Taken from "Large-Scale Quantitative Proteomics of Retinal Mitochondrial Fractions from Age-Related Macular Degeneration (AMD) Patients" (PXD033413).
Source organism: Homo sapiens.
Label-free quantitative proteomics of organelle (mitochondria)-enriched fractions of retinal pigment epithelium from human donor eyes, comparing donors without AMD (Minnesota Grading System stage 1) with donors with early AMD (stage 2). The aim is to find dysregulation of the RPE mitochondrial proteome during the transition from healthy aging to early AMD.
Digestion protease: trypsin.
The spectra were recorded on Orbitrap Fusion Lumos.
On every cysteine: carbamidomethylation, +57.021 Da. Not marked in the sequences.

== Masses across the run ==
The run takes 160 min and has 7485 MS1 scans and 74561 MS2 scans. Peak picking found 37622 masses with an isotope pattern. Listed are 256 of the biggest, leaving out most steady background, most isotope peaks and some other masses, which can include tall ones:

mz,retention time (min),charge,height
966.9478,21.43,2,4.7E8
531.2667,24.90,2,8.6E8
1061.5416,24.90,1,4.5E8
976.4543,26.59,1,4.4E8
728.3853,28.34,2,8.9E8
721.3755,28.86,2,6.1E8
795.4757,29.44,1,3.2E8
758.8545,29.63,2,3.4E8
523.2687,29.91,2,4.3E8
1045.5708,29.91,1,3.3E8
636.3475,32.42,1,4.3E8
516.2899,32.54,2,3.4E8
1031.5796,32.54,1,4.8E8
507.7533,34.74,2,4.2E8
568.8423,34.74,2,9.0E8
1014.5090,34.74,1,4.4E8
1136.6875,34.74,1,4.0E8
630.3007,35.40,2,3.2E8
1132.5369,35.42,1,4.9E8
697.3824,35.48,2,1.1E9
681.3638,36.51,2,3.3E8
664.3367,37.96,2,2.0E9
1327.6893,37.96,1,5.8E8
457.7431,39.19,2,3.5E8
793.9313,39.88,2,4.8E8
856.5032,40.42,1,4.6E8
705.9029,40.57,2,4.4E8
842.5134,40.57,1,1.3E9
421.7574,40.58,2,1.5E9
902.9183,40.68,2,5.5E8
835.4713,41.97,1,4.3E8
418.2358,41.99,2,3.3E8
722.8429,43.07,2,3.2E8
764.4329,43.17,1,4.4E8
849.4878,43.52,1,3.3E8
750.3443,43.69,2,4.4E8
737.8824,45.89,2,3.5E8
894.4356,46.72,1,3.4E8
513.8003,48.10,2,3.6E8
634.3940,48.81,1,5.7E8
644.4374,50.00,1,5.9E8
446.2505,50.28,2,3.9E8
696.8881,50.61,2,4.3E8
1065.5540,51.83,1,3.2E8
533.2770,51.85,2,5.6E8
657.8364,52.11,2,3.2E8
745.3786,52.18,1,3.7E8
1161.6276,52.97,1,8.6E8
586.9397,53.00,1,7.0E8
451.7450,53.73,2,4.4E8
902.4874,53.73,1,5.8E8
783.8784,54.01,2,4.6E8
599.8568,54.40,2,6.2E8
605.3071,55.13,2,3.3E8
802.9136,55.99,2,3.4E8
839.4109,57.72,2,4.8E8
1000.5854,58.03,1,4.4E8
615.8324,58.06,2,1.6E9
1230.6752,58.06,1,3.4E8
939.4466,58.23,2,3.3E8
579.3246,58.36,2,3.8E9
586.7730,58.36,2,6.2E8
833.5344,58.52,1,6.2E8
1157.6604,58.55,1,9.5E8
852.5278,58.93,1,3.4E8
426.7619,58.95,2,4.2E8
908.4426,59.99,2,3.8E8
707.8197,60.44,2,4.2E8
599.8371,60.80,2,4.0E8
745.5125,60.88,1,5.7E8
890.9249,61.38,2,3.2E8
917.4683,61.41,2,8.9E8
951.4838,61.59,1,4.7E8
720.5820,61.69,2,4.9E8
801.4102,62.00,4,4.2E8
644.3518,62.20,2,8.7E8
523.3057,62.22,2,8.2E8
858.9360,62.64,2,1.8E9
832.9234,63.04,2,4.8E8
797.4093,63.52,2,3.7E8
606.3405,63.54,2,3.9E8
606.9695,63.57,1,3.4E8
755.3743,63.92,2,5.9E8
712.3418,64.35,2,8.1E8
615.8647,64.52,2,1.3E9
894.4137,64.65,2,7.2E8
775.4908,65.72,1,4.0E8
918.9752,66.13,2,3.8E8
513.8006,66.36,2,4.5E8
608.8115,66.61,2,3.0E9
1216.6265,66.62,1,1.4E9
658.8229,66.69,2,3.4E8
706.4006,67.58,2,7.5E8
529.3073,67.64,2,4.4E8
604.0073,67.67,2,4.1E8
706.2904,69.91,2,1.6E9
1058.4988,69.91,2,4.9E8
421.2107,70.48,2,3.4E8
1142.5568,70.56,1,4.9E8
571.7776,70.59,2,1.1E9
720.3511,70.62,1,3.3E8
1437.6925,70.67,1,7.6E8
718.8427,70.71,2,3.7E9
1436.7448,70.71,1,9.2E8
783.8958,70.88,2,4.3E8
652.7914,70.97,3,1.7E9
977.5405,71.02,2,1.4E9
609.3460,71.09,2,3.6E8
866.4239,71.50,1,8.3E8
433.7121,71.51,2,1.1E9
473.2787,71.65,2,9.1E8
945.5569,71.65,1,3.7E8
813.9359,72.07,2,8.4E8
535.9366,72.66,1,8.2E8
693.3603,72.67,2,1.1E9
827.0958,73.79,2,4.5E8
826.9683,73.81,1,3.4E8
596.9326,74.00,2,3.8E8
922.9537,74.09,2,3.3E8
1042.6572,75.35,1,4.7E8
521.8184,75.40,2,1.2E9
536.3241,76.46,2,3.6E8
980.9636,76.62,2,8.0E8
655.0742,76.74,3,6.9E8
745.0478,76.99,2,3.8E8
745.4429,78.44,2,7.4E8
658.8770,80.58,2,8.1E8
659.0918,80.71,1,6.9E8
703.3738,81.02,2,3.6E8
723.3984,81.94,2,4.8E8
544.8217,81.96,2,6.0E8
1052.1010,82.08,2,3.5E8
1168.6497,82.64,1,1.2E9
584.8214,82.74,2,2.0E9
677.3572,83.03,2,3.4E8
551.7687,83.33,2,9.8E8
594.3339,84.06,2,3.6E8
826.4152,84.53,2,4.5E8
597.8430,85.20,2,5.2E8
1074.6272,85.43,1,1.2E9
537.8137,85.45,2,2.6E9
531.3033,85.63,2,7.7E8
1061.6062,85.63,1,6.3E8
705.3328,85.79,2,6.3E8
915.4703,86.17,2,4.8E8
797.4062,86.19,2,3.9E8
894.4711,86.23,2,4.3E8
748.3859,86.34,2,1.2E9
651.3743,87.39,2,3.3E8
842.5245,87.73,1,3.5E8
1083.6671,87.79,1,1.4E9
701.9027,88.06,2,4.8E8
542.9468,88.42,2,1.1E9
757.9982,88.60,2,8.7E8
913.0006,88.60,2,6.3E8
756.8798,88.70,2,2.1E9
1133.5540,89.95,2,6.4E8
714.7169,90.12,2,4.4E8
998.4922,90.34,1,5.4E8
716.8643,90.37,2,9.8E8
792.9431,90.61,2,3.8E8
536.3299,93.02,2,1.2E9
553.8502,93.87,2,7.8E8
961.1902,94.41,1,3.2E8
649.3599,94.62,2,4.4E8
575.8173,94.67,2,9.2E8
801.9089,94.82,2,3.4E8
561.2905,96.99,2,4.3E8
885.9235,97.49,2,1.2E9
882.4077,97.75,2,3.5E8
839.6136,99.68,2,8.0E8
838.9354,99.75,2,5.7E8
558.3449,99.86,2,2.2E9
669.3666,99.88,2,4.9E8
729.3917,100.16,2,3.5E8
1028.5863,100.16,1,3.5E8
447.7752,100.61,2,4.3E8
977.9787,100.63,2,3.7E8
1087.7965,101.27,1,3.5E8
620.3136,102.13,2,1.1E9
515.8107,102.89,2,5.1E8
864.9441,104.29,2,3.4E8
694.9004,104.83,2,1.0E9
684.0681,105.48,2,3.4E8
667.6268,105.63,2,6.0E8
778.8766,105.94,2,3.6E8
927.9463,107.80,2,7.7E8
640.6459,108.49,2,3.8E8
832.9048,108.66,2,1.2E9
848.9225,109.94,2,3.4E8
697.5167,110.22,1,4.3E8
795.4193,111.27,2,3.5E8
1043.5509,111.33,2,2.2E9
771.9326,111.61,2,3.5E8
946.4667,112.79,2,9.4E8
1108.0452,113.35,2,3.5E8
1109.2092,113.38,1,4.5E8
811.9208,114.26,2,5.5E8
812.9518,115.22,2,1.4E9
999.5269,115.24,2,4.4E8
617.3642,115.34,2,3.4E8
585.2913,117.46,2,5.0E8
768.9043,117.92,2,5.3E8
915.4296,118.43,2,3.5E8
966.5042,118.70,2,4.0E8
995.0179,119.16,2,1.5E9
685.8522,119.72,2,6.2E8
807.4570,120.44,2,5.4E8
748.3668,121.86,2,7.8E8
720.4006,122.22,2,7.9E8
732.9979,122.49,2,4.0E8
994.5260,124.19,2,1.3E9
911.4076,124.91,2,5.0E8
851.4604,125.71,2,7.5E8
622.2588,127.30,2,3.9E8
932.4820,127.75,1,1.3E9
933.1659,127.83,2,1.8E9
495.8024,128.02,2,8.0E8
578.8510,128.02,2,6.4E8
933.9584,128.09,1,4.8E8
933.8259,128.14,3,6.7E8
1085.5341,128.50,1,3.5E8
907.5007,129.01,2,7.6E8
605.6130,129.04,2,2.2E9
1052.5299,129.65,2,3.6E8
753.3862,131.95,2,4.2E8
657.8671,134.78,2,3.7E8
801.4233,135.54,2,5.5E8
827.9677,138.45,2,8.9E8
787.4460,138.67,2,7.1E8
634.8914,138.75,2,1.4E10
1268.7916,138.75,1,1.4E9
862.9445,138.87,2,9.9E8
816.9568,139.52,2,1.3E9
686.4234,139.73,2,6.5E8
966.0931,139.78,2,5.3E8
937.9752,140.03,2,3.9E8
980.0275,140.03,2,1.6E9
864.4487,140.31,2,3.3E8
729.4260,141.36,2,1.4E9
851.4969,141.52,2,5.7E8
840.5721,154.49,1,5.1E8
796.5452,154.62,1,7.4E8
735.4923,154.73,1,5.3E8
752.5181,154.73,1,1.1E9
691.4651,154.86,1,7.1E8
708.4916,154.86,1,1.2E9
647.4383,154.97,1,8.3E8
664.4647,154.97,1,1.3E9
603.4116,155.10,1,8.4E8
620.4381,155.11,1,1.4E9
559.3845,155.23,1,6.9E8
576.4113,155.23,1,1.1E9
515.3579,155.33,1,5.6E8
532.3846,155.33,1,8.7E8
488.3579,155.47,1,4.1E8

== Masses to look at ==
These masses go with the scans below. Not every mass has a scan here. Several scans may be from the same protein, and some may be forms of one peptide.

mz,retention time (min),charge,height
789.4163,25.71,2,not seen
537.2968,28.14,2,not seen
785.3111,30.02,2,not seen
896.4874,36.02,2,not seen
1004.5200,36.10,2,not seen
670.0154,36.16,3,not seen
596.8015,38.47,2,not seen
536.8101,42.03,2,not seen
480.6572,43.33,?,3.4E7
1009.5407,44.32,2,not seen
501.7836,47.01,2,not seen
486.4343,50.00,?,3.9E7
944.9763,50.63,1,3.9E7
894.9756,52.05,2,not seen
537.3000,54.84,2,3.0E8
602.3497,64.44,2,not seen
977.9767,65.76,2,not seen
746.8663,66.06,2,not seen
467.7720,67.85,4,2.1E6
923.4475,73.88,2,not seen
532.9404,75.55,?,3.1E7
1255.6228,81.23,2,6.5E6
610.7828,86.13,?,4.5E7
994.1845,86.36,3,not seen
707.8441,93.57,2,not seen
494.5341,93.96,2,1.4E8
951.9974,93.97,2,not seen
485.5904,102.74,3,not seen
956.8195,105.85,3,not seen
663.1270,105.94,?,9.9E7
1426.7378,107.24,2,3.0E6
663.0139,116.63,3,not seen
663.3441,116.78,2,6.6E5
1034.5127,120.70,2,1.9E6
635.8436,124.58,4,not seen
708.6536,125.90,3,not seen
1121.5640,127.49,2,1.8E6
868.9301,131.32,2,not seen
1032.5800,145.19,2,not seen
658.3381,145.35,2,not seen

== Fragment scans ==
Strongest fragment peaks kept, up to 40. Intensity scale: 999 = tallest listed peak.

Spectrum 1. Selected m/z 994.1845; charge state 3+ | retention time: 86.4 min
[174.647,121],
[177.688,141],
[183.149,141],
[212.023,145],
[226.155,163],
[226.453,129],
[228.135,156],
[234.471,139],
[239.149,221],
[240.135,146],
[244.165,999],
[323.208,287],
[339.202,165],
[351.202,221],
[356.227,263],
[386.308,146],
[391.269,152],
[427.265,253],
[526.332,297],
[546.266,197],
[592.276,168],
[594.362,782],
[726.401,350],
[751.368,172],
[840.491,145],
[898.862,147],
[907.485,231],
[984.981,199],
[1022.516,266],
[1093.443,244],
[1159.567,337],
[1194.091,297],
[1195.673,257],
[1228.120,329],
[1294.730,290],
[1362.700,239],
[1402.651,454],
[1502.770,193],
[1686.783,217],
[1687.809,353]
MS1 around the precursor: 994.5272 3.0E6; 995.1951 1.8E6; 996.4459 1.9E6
Assigned peaks: y2-H2O 226.155, internal-QV 228.135, b2-H2O 239.149, b2-NH3 240.135, y2 244.165, b3-NH3 339.202, internal-PGPV 351.202, b3 356.227, b4 427.265, b5 526.332, y6 594.362, b7 726.401, y15++ 751.368, y10 907.485, y11 1022.516, y12 1159.567, b23++ 1194.091, b11 1195.673, y24++ 1228.120, b12 1294.730, y27++ 1362.700, y14 1402.651, y17 1686.783
Match: KQVAVAELLENVGQVNEHDGGAQPGPVPK - almost certain

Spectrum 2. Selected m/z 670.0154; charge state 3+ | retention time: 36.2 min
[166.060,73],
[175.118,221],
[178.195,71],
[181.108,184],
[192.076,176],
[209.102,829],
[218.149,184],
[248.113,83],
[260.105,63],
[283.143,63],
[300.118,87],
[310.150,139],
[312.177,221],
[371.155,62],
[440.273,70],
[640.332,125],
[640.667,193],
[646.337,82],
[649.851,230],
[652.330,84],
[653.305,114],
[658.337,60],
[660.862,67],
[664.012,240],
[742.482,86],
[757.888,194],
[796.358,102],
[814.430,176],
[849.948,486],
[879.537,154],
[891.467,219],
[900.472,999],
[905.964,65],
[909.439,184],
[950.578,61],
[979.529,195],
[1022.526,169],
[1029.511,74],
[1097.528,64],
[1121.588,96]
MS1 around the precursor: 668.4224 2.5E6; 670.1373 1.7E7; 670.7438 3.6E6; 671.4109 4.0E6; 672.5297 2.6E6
Assigned peaks: y1 175.118, a2 181.108, b2 209.102, b3 310.150, y2 312.177, y16+++ 646.337, y10++ 649.851, parent-H2O+++ 664.012, y12++ 757.888, y13++ 814.430, y14++ 849.948, y15-H2O++ 891.467, y15++ 900.472, y8 979.529, b9 1029.511
Match: AHTALSEYRPILSQEHR - almost certain

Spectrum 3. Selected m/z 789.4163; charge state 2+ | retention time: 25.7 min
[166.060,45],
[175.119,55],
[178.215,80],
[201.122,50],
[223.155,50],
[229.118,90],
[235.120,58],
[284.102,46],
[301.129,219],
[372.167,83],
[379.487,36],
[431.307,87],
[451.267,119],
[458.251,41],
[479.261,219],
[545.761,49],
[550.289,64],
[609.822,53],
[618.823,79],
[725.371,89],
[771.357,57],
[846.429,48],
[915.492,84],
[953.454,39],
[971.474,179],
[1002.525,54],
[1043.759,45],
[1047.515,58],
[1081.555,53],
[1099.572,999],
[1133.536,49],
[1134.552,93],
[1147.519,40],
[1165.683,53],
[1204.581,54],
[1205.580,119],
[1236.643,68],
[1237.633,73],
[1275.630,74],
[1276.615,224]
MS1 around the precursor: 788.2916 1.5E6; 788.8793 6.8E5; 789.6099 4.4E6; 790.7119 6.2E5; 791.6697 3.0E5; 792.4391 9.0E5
Assigned peaks: a2 201.122, b2 229.118, internal-HP 235.120, y3 431.307, a4 451.267, y7++ 458.251, b4 479.261, y9++ 550.289, y10-H2O++ 609.822, y10++ 618.823, y7 915.492, y8 1002.525, y9-H2O 1081.555, y9 1099.572, b10 1147.519, y10 1236.643, b11 1275.630
Match: DLLHPSPEEEKRK - almost certain

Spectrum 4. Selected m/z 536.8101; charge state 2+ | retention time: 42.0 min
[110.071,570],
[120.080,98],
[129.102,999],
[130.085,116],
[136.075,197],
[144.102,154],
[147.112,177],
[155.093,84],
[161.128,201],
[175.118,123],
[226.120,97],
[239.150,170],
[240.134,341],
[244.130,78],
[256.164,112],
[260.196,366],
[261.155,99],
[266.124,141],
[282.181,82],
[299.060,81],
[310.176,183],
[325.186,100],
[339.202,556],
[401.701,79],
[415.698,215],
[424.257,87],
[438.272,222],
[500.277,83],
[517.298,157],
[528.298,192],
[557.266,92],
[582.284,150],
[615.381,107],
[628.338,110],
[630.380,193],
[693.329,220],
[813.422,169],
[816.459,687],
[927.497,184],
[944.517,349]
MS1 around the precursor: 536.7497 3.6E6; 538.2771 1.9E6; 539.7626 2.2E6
Assigned peaks: y1-H2O 129.102, y1-NH3 130.085, y1 147.112, b2-H2O 239.150, b2-NH3 240.134, y2 260.196, y5 517.298, parent-NH3++ 528.298, y6 630.380, b7 813.422, y7 816.459, y8-NH3 927.497, y8 944.517
Match: KQWLADALK - almost certain

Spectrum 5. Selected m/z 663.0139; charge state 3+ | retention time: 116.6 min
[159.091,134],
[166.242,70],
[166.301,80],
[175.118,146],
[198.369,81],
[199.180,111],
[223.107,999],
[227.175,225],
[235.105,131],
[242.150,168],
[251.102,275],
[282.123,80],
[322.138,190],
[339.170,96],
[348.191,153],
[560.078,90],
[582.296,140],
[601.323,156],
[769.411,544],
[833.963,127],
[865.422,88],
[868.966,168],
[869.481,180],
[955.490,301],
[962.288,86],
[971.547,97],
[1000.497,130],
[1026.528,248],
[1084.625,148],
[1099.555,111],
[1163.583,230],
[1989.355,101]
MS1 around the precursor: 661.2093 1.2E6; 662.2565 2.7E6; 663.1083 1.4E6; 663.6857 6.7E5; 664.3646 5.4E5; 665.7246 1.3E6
Assigned peaks: imm W 159.091, y1 175.118, internal-LL-CO 199.180, a2 223.107, internal-LL 227.175, internal-YA 235.105, b2 251.102, b3 322.138, internal-AYL 348.191, y10++ 582.296, y5 601.323, y7 769.411, y15++ 868.966, y8 955.490, y9 1026.528, y10 1163.583
Match: SYAYLLLHAWPAAFHAR - almost certain

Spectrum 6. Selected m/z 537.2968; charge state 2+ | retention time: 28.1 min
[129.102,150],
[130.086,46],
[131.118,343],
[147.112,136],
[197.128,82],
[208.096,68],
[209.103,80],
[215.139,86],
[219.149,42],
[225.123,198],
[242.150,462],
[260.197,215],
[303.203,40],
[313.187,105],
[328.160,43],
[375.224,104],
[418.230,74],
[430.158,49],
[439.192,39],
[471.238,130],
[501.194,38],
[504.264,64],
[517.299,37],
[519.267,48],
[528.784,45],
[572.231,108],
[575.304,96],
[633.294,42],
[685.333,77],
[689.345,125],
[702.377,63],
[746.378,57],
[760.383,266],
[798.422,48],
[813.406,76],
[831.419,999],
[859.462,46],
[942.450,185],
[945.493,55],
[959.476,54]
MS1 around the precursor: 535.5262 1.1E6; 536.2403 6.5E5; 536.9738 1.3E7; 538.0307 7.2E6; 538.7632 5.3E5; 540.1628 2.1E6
Assigned peaks: y1-H2O 129.102, y1-NH3 130.086, y1 147.112, parent-NH3++ 528.784, y5 685.333, y6 798.422, y7 945.493
Match: KFIWTNHK - highly likely
Likely co-fragmented peptide: LQAANAEDIK, 2+, precursor 536.78. Ions: b2 242.150, y2 260.197, b3 313.187, y3 375.224, y4 504.264, y5 575.304, y6 689.345, y7 760.383, y8 831.419, y9 959.476

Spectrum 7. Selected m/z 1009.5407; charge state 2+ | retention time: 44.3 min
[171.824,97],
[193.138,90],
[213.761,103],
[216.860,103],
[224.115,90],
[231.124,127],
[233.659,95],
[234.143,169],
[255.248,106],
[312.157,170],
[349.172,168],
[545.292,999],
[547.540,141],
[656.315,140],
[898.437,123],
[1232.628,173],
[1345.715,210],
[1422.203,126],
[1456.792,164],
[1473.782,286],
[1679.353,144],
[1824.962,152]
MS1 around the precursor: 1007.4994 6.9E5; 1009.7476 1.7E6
Assigned peaks: y2 234.143, y3 349.172, y5 545.292, y6-NH3 656.315, b11 1232.628, b12 1345.715, b13-NH3 1456.792, b13 1473.782
Match: KHNLGINNNNILQPVDSK - highly likely

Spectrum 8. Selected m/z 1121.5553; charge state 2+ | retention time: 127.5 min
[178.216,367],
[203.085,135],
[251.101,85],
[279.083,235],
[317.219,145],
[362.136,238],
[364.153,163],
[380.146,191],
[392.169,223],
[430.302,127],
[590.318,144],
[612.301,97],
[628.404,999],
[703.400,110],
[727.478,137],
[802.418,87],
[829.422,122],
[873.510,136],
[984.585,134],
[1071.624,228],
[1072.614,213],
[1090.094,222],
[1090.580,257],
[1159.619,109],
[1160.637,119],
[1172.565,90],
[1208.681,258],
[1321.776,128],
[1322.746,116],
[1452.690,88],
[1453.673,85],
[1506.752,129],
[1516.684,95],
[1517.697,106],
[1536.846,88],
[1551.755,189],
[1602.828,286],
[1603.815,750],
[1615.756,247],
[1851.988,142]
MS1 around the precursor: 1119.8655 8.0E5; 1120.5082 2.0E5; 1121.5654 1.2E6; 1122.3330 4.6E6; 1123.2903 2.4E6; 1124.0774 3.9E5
Assigned peaks: b2 251.101, b3-H2O 362.136, b3 380.146, y5 590.318, y6 703.400, y8 873.510, y10 1072.614, y11 1159.619, y15 1602.828
Match: YSEFLPSMQSAQGLITQVDK - highly likely
Likely co-fragmented peptide: M(+15.99)MITSQDVLHSWAVPTLGLK, 2+, precursor 1122.08. Ions: b2 279.083, y3 317.219, b3 392.169, y4 430.302, y6 628.404, y7 727.478, y9 984.585, y10 1071.624, y11 1208.681, y12 1321.776

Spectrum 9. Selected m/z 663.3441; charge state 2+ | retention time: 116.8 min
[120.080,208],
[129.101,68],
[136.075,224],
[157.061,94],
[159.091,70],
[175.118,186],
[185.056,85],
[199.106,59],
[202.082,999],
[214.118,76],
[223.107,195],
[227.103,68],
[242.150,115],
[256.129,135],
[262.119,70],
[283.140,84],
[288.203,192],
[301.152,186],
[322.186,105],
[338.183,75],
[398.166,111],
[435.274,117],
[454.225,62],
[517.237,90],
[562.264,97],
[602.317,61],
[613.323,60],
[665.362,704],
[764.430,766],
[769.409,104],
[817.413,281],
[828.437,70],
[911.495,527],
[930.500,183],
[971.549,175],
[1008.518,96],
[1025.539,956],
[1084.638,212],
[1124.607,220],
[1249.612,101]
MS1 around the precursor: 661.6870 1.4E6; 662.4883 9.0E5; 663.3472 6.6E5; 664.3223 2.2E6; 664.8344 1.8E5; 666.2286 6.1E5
Assigned peaks: imm F 120.080, y1 175.118, b2-NH3 185.056, b2 202.082, internal-NV 214.118, internal-NF 262.119, b3-H2O 283.140, b3 301.152, y2 322.186, b4-NH3 398.166, y3 435.274, b5 562.264, y5 665.362, y6 764.430, y7 911.495, y8-NH3 1008.518, y8 1025.539, y9 1124.607
Match: SNVNFVTEIFR - almost certain

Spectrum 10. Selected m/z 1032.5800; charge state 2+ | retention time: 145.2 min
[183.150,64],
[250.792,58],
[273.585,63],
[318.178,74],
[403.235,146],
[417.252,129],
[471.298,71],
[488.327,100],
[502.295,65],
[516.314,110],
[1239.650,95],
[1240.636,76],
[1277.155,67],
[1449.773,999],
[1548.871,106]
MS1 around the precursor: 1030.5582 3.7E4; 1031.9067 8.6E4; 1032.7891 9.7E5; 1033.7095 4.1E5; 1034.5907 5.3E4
Assigned peaks: internal-VIGF 417.252, y4-NH3 471.298, y4 488.327, b5 516.314, y11 1239.650, y13 1449.773, y14 1548.871
Match: VVIGFVPLAEIMGYSTVLR - about even

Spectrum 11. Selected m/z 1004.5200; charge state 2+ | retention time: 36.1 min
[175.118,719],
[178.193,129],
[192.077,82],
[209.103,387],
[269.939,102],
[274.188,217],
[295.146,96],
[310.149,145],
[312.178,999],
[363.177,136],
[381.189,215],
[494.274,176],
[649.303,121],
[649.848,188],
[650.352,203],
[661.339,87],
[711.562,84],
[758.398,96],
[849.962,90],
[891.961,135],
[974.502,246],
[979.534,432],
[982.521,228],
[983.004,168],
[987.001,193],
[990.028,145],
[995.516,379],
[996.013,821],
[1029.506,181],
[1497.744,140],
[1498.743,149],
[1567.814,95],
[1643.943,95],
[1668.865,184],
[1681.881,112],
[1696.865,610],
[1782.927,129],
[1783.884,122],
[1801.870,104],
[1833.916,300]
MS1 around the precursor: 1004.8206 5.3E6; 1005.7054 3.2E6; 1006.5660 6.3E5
Same neutral mass as scan 2, at another charge and at about the same time. Recurring here: that scan's b2, b3, b9, y1, y2, y8, y10++ and y14++.
Assigned peaks: y1 175.118, b2 209.103, y2-NH3 295.146, b3 310.149, y2 312.178, b4-H2O 363.177, b4 381.189, b5 494.274, y10++ 649.848, y10++ iso1 650.352, y14++ 849.962, y15-NH3++ 891.961, y8 979.534, parent-H2O++ 995.516, parent-NH3++ 996.013, b9 1029.506, y12-NH3 1497.744, y12-NH3 iso1 1498.743, b14 1567.814, a15 1668.865, y14-NH3 1681.881, b15 1696.865, y15-NH3 1782.927, b16 1833.916
Match: AHTALSEYRPILSQEHR - almost certain

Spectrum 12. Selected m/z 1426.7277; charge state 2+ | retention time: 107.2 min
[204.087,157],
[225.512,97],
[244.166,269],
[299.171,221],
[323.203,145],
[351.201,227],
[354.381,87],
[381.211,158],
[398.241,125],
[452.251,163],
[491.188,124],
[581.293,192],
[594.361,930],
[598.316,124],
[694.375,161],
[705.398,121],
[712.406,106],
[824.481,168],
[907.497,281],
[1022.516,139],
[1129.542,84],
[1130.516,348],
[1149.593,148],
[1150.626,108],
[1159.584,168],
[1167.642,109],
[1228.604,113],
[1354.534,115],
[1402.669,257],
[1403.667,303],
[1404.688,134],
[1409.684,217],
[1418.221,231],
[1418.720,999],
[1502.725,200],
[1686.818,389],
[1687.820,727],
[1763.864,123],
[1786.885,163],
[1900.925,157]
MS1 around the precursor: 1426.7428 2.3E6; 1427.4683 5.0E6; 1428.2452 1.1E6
Relative to scan 1, this peptide measures about 128.09 Da lighter. Shared peaks include scan 1's y2, y6, y10, y11, y12, y14 and y17. Shifted by that mass: that scan's b4 to 299.171 (b3 here), b5 to 398.241 (b4 here), b7 to 598.316 (b6 here).
Assigned peaks: y2 244.166, b3 299.171, internal-PGPV 351.201, b4-NH3 381.211, b4 398.241, b5-NH3 452.251, b6-NH3 581.293, y6 594.361, b6 598.316, b7-NH3 694.375, y7-NH3 705.398, b8 824.481, y10 907.497, y11 1022.516, y12 1159.584, y14 1402.669, y14 iso1 1403.667, parent-NH3++ 1418.221, y17 1686.818, y17 iso1 1687.820
Match: QVAVAELLENVGQVNEHDGGAQPGPVPK - highly likely

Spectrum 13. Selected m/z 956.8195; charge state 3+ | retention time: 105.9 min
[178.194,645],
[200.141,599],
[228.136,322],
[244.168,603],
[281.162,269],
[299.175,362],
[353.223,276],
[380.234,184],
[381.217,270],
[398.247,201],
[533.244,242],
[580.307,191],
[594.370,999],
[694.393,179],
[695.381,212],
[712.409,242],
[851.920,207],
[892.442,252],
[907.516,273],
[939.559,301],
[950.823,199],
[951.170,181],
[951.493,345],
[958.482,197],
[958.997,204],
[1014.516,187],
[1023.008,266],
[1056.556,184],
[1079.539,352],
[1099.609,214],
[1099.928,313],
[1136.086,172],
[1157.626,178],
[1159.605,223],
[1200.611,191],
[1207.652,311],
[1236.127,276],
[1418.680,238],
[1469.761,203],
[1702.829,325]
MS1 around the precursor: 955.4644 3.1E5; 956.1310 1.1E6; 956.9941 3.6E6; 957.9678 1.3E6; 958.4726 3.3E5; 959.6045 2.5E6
Assigned peaks: a2 200.141, b2 228.136, y2 244.168, b3-H2O 281.162, b3 299.175, b4-H2O 380.234, b4-NH3 381.217, b4 398.247, b6-H2O 580.307, y6 594.370, b7-NH3 694.393, y17++ 851.920, y18-H2O++ 892.442, y10 907.516, parent-H2O+++ 950.823, parent-NH3+++ 951.170, y19++ 958.482, y20++ 1023.008, y21++ 1079.539, y22++ 1136.086, y23++ 1200.611, y24++ 1236.127, y14 1418.680, y17 1702.829
Match: QVAVAELLENVGQVNEH(+15.99)DGGAQPGPVPK - less likely

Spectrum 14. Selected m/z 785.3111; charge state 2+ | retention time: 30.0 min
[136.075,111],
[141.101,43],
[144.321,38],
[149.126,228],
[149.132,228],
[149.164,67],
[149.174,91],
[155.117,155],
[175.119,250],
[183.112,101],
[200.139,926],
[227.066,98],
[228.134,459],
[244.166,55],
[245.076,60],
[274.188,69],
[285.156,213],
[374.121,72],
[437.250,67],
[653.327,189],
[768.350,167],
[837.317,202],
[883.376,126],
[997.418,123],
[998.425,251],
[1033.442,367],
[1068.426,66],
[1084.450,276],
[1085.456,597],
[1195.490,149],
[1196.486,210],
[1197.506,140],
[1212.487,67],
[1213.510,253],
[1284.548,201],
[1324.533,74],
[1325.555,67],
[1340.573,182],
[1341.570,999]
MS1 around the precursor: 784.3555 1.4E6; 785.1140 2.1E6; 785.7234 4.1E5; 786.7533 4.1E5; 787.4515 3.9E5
Assigned peaks: imm Y 136.075, b2-H2O 227.066, y2 244.166, b2 245.076, b3 374.121, y7 837.317, y9 1033.442, y10 1196.486, y11 1325.555
Match: EDEYPVGSECCPK - highly likely
Likely co-fragmented peptide: NIGAQSNDDSEYVR, 2+, precursor 784.35. Ions: y1 175.119, b2 228.134, y2 274.188, b3 285.156, y3 437.250, y5 653.327, y6 768.350, y7 883.376, y8 997.418, y9 1084.450, y12 1340.573

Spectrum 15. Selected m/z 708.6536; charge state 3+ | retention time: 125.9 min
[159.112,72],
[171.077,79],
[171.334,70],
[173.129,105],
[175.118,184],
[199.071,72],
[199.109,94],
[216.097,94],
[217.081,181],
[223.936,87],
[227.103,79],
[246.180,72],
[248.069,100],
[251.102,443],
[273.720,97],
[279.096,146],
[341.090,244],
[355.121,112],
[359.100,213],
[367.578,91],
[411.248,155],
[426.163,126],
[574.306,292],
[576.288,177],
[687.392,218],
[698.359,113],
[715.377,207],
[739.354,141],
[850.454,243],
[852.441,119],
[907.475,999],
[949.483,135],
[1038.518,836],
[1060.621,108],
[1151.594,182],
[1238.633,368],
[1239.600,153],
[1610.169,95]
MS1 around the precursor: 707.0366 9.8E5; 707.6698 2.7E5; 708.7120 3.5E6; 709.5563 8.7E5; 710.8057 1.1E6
Assigned peaks: y1 175.118, b2-H2O 199.071, b2 217.081, internal-SC 248.069, b3-H2O 359.100, y3 411.248, y4 574.306, y5 687.392, y6 850.454, y7 907.475, y8 1038.518, y9 1151.594, y10 1238.633
Match: ESCSSSFTSIMGYLYHVR - almost certain

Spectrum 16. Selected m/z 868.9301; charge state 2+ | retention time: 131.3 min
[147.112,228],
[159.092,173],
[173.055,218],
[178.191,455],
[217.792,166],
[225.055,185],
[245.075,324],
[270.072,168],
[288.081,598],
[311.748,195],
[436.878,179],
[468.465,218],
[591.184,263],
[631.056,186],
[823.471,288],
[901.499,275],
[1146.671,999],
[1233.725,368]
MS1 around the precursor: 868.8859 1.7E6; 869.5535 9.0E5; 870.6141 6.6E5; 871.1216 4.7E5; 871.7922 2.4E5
Assigned peaks: y1 147.112, b2 173.055, internal-DE 245.075, b3-H2O 270.072, b3 288.081, b6 591.184, y10 1146.671
Match: DGDESSPILTSFELVK - highly likely

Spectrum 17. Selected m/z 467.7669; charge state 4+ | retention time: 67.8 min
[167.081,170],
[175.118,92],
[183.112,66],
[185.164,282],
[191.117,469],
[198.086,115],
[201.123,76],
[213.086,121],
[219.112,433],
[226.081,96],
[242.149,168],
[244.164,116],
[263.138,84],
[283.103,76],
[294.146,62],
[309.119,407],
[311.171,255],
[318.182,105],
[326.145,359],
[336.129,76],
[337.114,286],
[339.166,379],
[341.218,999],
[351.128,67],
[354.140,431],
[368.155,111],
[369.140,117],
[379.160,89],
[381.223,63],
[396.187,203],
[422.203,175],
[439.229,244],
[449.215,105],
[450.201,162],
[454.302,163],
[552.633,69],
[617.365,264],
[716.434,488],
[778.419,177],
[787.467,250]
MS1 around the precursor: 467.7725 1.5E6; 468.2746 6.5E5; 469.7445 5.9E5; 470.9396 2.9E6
Assigned peaks: -
Match: unidentified

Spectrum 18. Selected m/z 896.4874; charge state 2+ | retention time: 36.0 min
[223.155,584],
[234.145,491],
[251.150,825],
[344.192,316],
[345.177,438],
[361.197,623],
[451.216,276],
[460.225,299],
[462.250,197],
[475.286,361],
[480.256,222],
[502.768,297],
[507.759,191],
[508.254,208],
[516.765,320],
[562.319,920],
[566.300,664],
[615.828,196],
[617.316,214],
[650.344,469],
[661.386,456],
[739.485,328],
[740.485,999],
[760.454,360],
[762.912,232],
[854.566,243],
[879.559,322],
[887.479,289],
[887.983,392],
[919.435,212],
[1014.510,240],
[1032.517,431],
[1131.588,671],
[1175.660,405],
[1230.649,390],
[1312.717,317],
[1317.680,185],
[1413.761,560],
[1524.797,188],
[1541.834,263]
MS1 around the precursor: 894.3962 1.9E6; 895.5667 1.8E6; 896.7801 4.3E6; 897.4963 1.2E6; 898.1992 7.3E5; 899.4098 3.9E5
Assigned peaks: a2 223.155, y2 234.145, b2 251.150, y3-H2O 344.192, y3-NH3 345.177, b3-H2O 361.197, b8-H2O++ 451.216, b8++ 460.225, b4-H2O 462.250, y4 475.286, b4 480.256, b9-H2O++ 507.759, b9-NH3++ 508.254, b9++ 516.765, y5 562.319, b10++ 566.300, b11++ 615.828, b5 617.316, b12-H2O++ 650.344, y6 661.386, y7 760.454, y14-NH3++ 762.912, parent-H2O++ 887.479, parent-NH3++ 887.983, b8 919.435, b9-H2O 1014.510, b9 1032.517, b10 1131.588, y11 1175.660, b11 1230.649, y12 1312.717, b12 1317.680, y13 1413.761, y14-NH3 1524.797, y14 1541.834
Match: HLQTHSNTIVVSLQSK - almost certain

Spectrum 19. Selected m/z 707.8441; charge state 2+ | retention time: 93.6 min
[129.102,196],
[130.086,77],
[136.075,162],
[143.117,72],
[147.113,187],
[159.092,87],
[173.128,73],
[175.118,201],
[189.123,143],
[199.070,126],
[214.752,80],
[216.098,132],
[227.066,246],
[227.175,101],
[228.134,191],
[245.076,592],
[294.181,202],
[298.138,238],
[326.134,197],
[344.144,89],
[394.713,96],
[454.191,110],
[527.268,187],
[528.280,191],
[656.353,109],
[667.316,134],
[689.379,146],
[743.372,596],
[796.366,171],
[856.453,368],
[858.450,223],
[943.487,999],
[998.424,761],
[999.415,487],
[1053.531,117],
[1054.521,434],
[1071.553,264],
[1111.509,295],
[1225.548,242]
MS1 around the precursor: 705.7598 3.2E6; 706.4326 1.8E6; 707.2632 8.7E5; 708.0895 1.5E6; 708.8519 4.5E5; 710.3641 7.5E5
Assigned peaks: y1-H2O 129.102, y1-NH3 130.086, y1 147.113, internal-QS 216.098, b2-H2O 227.066, internal-VQ 228.134, b2 245.076, y2 294.181, b3-H2O 326.134, b3 344.144, b4-H2O 454.191, y9-H2O++ 527.268, y4 528.280, y6 743.372, y7 856.453, y8 943.487, y9-H2O 1053.531, y9-NH3 1054.521, y9 1071.553
Match: EDVQSLSQSFFK - almost certain

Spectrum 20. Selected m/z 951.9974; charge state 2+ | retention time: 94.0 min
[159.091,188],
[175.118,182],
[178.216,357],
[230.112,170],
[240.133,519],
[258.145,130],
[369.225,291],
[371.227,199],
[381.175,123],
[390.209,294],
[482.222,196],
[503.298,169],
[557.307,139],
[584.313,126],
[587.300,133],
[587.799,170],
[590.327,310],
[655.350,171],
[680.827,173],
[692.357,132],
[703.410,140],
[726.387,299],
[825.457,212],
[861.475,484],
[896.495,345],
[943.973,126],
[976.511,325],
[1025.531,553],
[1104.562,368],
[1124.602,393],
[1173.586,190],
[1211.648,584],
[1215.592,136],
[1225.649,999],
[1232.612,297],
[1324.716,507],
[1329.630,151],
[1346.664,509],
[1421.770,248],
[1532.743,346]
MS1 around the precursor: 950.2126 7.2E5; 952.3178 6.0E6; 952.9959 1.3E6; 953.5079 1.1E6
Assigned peaks: y1 175.118, internal-TQ 230.112, y3 369.225, y6 584.313, y7 655.350, y8 726.387, y9 825.457, y10 896.495, y11 1025.531, y12 1124.602, y13 1225.649, y14 1324.716
Match: YSVTQVTVEAVAAAGSPPR - almost certain

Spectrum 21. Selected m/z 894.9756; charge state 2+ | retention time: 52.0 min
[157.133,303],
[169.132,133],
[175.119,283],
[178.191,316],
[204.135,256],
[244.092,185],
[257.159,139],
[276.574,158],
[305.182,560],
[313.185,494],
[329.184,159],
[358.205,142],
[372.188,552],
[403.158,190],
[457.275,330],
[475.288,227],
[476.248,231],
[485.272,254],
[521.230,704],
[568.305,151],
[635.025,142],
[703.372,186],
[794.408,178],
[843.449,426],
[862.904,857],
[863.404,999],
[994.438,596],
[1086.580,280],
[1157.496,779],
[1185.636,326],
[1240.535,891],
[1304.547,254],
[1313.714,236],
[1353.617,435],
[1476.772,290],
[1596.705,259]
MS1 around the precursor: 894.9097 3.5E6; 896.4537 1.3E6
Assigned peaks: a2 157.133, y2 204.135, y3 305.182, b3 313.185, internal-AVTG 329.184, y5-H2O 457.275, y5 475.288, b4 476.248, b6 703.372, y15-NH3++ 794.408, y9 843.449, y11 1086.580, y12 1185.636, y13 1313.714, y14 1476.772
Match: AIQYQVDKGPVDAVTGK - almost certain

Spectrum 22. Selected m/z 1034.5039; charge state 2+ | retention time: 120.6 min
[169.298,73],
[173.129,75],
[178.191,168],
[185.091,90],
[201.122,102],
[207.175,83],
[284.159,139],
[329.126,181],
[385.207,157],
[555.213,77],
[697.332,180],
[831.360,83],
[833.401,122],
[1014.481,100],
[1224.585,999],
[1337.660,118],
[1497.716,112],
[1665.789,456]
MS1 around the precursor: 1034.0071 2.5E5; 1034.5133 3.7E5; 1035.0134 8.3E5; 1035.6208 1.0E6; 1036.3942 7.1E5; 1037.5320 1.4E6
Assigned peaks: a2 173.129, b2 201.122, b3-H2O 284.159, internal-PAC 329.126, b4-H2O 385.207, y5 697.332, y14++ 833.401, y10 1224.585, y11 1337.660, y12 1497.716, y14 1665.789
Match: SLTTPACLPLTTDYFPDR - highly likely

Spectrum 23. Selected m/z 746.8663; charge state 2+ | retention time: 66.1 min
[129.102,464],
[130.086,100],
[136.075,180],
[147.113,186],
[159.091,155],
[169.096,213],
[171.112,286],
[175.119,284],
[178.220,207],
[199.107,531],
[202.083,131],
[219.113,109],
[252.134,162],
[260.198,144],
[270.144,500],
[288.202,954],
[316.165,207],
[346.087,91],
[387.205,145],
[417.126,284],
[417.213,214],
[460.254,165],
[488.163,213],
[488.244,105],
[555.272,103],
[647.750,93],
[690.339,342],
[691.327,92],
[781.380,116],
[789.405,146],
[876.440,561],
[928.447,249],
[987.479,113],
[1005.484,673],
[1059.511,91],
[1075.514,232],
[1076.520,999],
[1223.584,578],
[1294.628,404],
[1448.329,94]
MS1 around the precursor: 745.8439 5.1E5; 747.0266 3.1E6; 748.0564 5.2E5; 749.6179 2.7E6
Assigned peaks: -
Match: none found

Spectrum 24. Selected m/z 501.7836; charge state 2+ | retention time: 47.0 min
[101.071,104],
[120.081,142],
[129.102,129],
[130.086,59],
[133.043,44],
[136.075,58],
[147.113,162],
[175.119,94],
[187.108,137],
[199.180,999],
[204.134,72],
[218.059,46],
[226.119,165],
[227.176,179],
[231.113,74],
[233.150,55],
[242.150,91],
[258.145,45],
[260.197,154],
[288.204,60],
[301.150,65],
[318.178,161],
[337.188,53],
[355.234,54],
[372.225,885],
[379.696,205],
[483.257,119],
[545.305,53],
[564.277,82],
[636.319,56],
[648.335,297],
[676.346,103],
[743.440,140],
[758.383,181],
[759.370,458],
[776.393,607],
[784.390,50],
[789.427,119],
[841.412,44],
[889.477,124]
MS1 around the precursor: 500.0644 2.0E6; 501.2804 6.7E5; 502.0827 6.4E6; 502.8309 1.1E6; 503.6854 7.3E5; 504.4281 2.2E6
Assigned peaks: imm Q 101.071, imm F 120.081, y1-H2O 129.102, y1-NH3 130.086, y1 147.113, a2 199.180, internal-PQ 226.119, b2 227.176, internal-IQ 242.150, y2-NH3 258.145, b3 355.234, y3 372.225, y6-H2O++ 379.696, y4-H2O 483.257, y5 648.335, y6-H2O 758.383, y6-NH3 759.370, y6 776.393, y7 889.477
Match: LIQFEPQK - almost certain

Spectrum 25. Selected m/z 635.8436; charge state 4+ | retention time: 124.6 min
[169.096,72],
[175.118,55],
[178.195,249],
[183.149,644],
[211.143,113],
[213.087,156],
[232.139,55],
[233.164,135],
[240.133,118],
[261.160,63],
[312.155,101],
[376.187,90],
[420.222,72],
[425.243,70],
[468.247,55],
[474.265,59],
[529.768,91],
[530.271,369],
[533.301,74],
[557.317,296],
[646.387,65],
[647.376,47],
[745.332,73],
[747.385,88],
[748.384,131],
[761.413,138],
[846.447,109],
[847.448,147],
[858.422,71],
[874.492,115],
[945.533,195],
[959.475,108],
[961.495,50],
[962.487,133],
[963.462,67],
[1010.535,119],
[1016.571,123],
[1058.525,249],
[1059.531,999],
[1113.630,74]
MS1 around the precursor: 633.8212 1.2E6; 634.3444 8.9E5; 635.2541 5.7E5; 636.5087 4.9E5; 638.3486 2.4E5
Assigned peaks: -
Match: none found

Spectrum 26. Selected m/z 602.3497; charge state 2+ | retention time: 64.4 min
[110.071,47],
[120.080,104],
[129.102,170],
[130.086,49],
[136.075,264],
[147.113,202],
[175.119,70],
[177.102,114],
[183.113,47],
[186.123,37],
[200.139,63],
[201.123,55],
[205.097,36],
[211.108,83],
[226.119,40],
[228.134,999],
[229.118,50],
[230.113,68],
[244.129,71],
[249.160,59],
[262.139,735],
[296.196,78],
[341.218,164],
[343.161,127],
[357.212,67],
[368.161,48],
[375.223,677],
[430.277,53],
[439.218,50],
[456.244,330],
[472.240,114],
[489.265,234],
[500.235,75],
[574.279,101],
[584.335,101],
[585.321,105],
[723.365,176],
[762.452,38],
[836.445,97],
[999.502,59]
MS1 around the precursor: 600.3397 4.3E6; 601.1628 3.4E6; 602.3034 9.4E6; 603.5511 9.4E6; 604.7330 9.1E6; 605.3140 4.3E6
Assigned peaks: y1-H2O 129.102, y1-NH3 130.086, y1 147.113, b2-H2O 183.113, b2 201.123, y2-H2O 244.129, y2 262.139, y3-H2O 357.212, y3 375.223, b5 472.240
Match: VTAAEKKTLDK - almost certain

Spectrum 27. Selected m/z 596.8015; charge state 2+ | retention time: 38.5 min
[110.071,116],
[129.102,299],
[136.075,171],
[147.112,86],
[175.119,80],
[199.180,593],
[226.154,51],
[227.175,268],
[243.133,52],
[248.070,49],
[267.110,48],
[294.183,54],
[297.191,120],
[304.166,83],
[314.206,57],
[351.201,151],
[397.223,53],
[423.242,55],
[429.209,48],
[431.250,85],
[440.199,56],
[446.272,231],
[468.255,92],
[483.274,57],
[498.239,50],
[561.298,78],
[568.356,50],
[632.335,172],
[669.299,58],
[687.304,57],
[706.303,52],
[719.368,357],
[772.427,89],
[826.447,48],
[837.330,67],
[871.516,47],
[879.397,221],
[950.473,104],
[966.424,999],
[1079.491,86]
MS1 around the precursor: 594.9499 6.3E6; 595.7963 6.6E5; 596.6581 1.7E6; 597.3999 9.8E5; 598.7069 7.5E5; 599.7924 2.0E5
Assigned peaks: y1 175.119, a2 199.180, b2 227.175, internal-SC 248.070, b3 314.206, y8++ 440.199, y4 446.272, y5 561.298, y6 632.335, y7 719.368, y8 879.397, y9 966.424
Match: LLSCSADGTLR - almost certain

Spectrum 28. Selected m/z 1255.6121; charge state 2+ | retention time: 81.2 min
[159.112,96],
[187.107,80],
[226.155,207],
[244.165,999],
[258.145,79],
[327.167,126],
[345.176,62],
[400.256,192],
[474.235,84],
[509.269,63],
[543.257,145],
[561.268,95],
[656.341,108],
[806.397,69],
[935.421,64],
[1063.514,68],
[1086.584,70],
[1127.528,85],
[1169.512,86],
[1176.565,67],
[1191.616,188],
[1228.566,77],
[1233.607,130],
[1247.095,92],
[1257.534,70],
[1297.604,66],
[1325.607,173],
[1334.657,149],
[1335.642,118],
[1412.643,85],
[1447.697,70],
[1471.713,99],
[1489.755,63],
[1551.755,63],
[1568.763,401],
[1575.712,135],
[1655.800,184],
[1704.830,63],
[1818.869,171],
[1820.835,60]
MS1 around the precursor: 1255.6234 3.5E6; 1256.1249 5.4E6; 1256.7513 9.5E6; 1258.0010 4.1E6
Assigned peaks: a2 159.112, b2 187.107, y2-H2O 226.155, y2 244.165, b3 258.145, b4-H2O 327.167, b4 345.176, y4 400.256, b5-H2O 474.235, b6-H2O 561.268, y7 806.397, y9 1063.514, b11 1176.565, y11 1233.607, parent-NH3++ 1247.095, b13 1334.657, b14 1447.697, y13 1471.713, y14-NH3 1551.755, y14 1568.763, y15 1655.800, b16 1704.830, y16 1818.869
Match: SVASFSIYSPHTGIQEYQDGVPK - almost certain

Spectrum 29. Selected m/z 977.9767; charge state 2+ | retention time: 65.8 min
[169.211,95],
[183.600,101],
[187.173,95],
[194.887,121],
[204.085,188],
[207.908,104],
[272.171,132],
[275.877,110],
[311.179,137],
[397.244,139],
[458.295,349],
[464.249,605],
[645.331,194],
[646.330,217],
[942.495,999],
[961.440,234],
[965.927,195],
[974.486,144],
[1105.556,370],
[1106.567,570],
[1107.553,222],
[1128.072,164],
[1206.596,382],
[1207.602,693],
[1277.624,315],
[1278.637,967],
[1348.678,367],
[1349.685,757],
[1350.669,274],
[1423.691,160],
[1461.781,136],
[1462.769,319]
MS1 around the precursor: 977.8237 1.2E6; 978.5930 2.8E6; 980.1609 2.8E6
Assigned peaks: y2 272.171, y6 645.331, y9 942.495, y10 1105.556, y11 1206.596, y12 1277.624, y13 1348.678, y14 1461.781
Match: GSEGYLAATYPTVGQTSPR - highly likely

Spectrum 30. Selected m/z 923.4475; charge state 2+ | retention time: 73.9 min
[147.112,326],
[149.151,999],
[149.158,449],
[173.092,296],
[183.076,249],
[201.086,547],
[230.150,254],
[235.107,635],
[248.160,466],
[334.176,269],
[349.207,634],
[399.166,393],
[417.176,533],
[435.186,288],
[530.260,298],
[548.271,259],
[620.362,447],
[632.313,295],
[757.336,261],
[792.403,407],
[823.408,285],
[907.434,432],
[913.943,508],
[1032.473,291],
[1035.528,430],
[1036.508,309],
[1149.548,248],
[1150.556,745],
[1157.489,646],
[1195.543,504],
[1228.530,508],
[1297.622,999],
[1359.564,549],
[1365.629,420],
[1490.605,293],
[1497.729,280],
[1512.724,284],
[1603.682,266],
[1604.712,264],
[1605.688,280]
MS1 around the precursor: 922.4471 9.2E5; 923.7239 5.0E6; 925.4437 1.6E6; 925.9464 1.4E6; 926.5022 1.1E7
Assigned peaks: y1 147.112, b2 235.107, b3 334.176, y5 632.313, y11 1195.543, y14 1512.724
Match: YAVFGLGNSAYASHFNK - highly likely
Likely co-fragmented peptide: EAFSLFDKDGDGTITTK, 2+, precursor 922.95. Ions: b2 201.086, y2 248.160, y3 349.207, b4 435.186, b5 548.271, y6 620.362, y8 792.403, y9 907.434, y10 1035.528, y11 1150.556, y12 1297.622, y14 1497.729

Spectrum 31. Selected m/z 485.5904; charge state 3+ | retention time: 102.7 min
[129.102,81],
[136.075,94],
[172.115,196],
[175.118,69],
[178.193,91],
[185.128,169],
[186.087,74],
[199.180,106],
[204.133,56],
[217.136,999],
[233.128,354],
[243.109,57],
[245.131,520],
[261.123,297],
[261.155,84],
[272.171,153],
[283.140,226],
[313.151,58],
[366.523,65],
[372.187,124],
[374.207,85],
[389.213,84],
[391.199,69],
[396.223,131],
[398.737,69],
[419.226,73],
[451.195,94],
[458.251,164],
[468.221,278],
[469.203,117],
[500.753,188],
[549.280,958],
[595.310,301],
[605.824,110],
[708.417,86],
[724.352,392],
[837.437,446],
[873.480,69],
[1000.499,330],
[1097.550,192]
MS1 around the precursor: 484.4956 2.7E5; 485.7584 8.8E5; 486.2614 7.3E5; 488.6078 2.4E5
Assigned peaks: imm Y 136.075, y1 175.118, a2 217.136, internal-PY-CO 233.128, b2 245.131, internal-PY 261.123, y2 272.171, y8+++ 366.523, internal-IPY 374.207, y6++ 419.226, y3 458.251, y7++ 500.753, y8++ 549.280, y4 595.310, y9++ 605.824, y5 724.352, y6 837.437, y7 1000.499, y8 1097.550
Match: MLIPYIEHWPR - almost certain

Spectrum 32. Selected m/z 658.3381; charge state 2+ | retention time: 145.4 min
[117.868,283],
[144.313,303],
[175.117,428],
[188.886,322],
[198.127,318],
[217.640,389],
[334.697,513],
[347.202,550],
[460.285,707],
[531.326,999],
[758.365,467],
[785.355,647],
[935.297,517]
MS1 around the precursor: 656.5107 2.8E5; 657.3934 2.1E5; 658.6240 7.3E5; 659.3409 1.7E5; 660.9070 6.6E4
Assigned peaks: y1 175.117, y4 531.326, b7 785.355
Match: REGAQNEVEKR - about even

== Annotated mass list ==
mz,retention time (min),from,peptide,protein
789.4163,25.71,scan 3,DLLHPSPEEEKRK,RPS27
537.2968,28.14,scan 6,KFIWTNHK,NDUFA12
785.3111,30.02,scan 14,EDEYPVGSECCPK,TNFRSF14
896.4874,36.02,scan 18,HLQTHSNTIVVSLQSK,STX5
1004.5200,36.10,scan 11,AHTALSEYRPILSQEHR,GPR157
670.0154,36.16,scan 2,AHTALSEYRPILSQEHR,GPR157
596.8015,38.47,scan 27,LLSCSADGTLR,STRN
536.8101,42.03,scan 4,KQWLADALK,RAB34
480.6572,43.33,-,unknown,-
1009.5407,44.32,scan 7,KHNLGINNNNILQPVDSK,MACO1
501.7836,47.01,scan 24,LIQFEPQK,RCVRN
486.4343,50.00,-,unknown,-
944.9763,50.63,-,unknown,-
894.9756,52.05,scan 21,AIQYQVDKGPVDAVTGK,PLXNB3
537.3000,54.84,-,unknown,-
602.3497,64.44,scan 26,VTAAEKKTLDK,UBR3
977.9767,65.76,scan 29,GSEGYLAATYPTVGQTSPR,NF1
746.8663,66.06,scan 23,unknown,-
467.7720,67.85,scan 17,unknown,-
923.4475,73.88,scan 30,YAVFGLGNSAYASHFNK,TYW1
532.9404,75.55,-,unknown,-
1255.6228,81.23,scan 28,SVASFSIYSPHTGIQEYQDGVPK,CPQ
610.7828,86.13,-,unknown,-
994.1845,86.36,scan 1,KQVAVAELLENVGQVNEHDGGAQPGPVPK,WFS1
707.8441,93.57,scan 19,EDVQSLSQSFFK,ABCA5
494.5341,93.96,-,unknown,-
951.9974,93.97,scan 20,YSVTQVTVEAVAAAGSPPR,CDHR5
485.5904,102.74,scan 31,MLIPYIEHWPR,COQ9
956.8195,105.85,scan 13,QVAVAELLENVGQVNEH(+15.99)DGGAQPGPVPK (only a guess),"WFS1, if the peptide is right"
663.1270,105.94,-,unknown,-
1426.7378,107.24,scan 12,QVAVAELLENVGQVNEHDGGAQPGPVPK,WFS1
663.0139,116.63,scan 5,SYAYLLLHAWPAAFHAR,ALG9
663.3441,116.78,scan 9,SNVNFVTEIFR,RALGAPA1
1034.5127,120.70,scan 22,SLTTPACLPLTTDYFPDR,DEPDC5
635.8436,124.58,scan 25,unknown,-
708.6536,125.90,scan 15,ESCSSSFTSIMGYLYHVR,ZNF512
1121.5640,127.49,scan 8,YSEFLPSMQSAQGLITQVDK,ZW10
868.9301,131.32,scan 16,DGDESSPILTSFELVK,PIK3C3
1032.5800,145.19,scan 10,VVIGFVPLAEIMGYSTVLR (uncertain),"GFM2, if the peptide is right"
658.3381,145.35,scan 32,REGAQNEVEKR (uncertain),"AFG2A, if the peptide is right"

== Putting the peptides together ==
- Scans 1 and 12: 2 peptides of Wolframin (WFS1, O76024). These scans cover residues 193-221 of its 890 residues. Scan 13 may belong here too.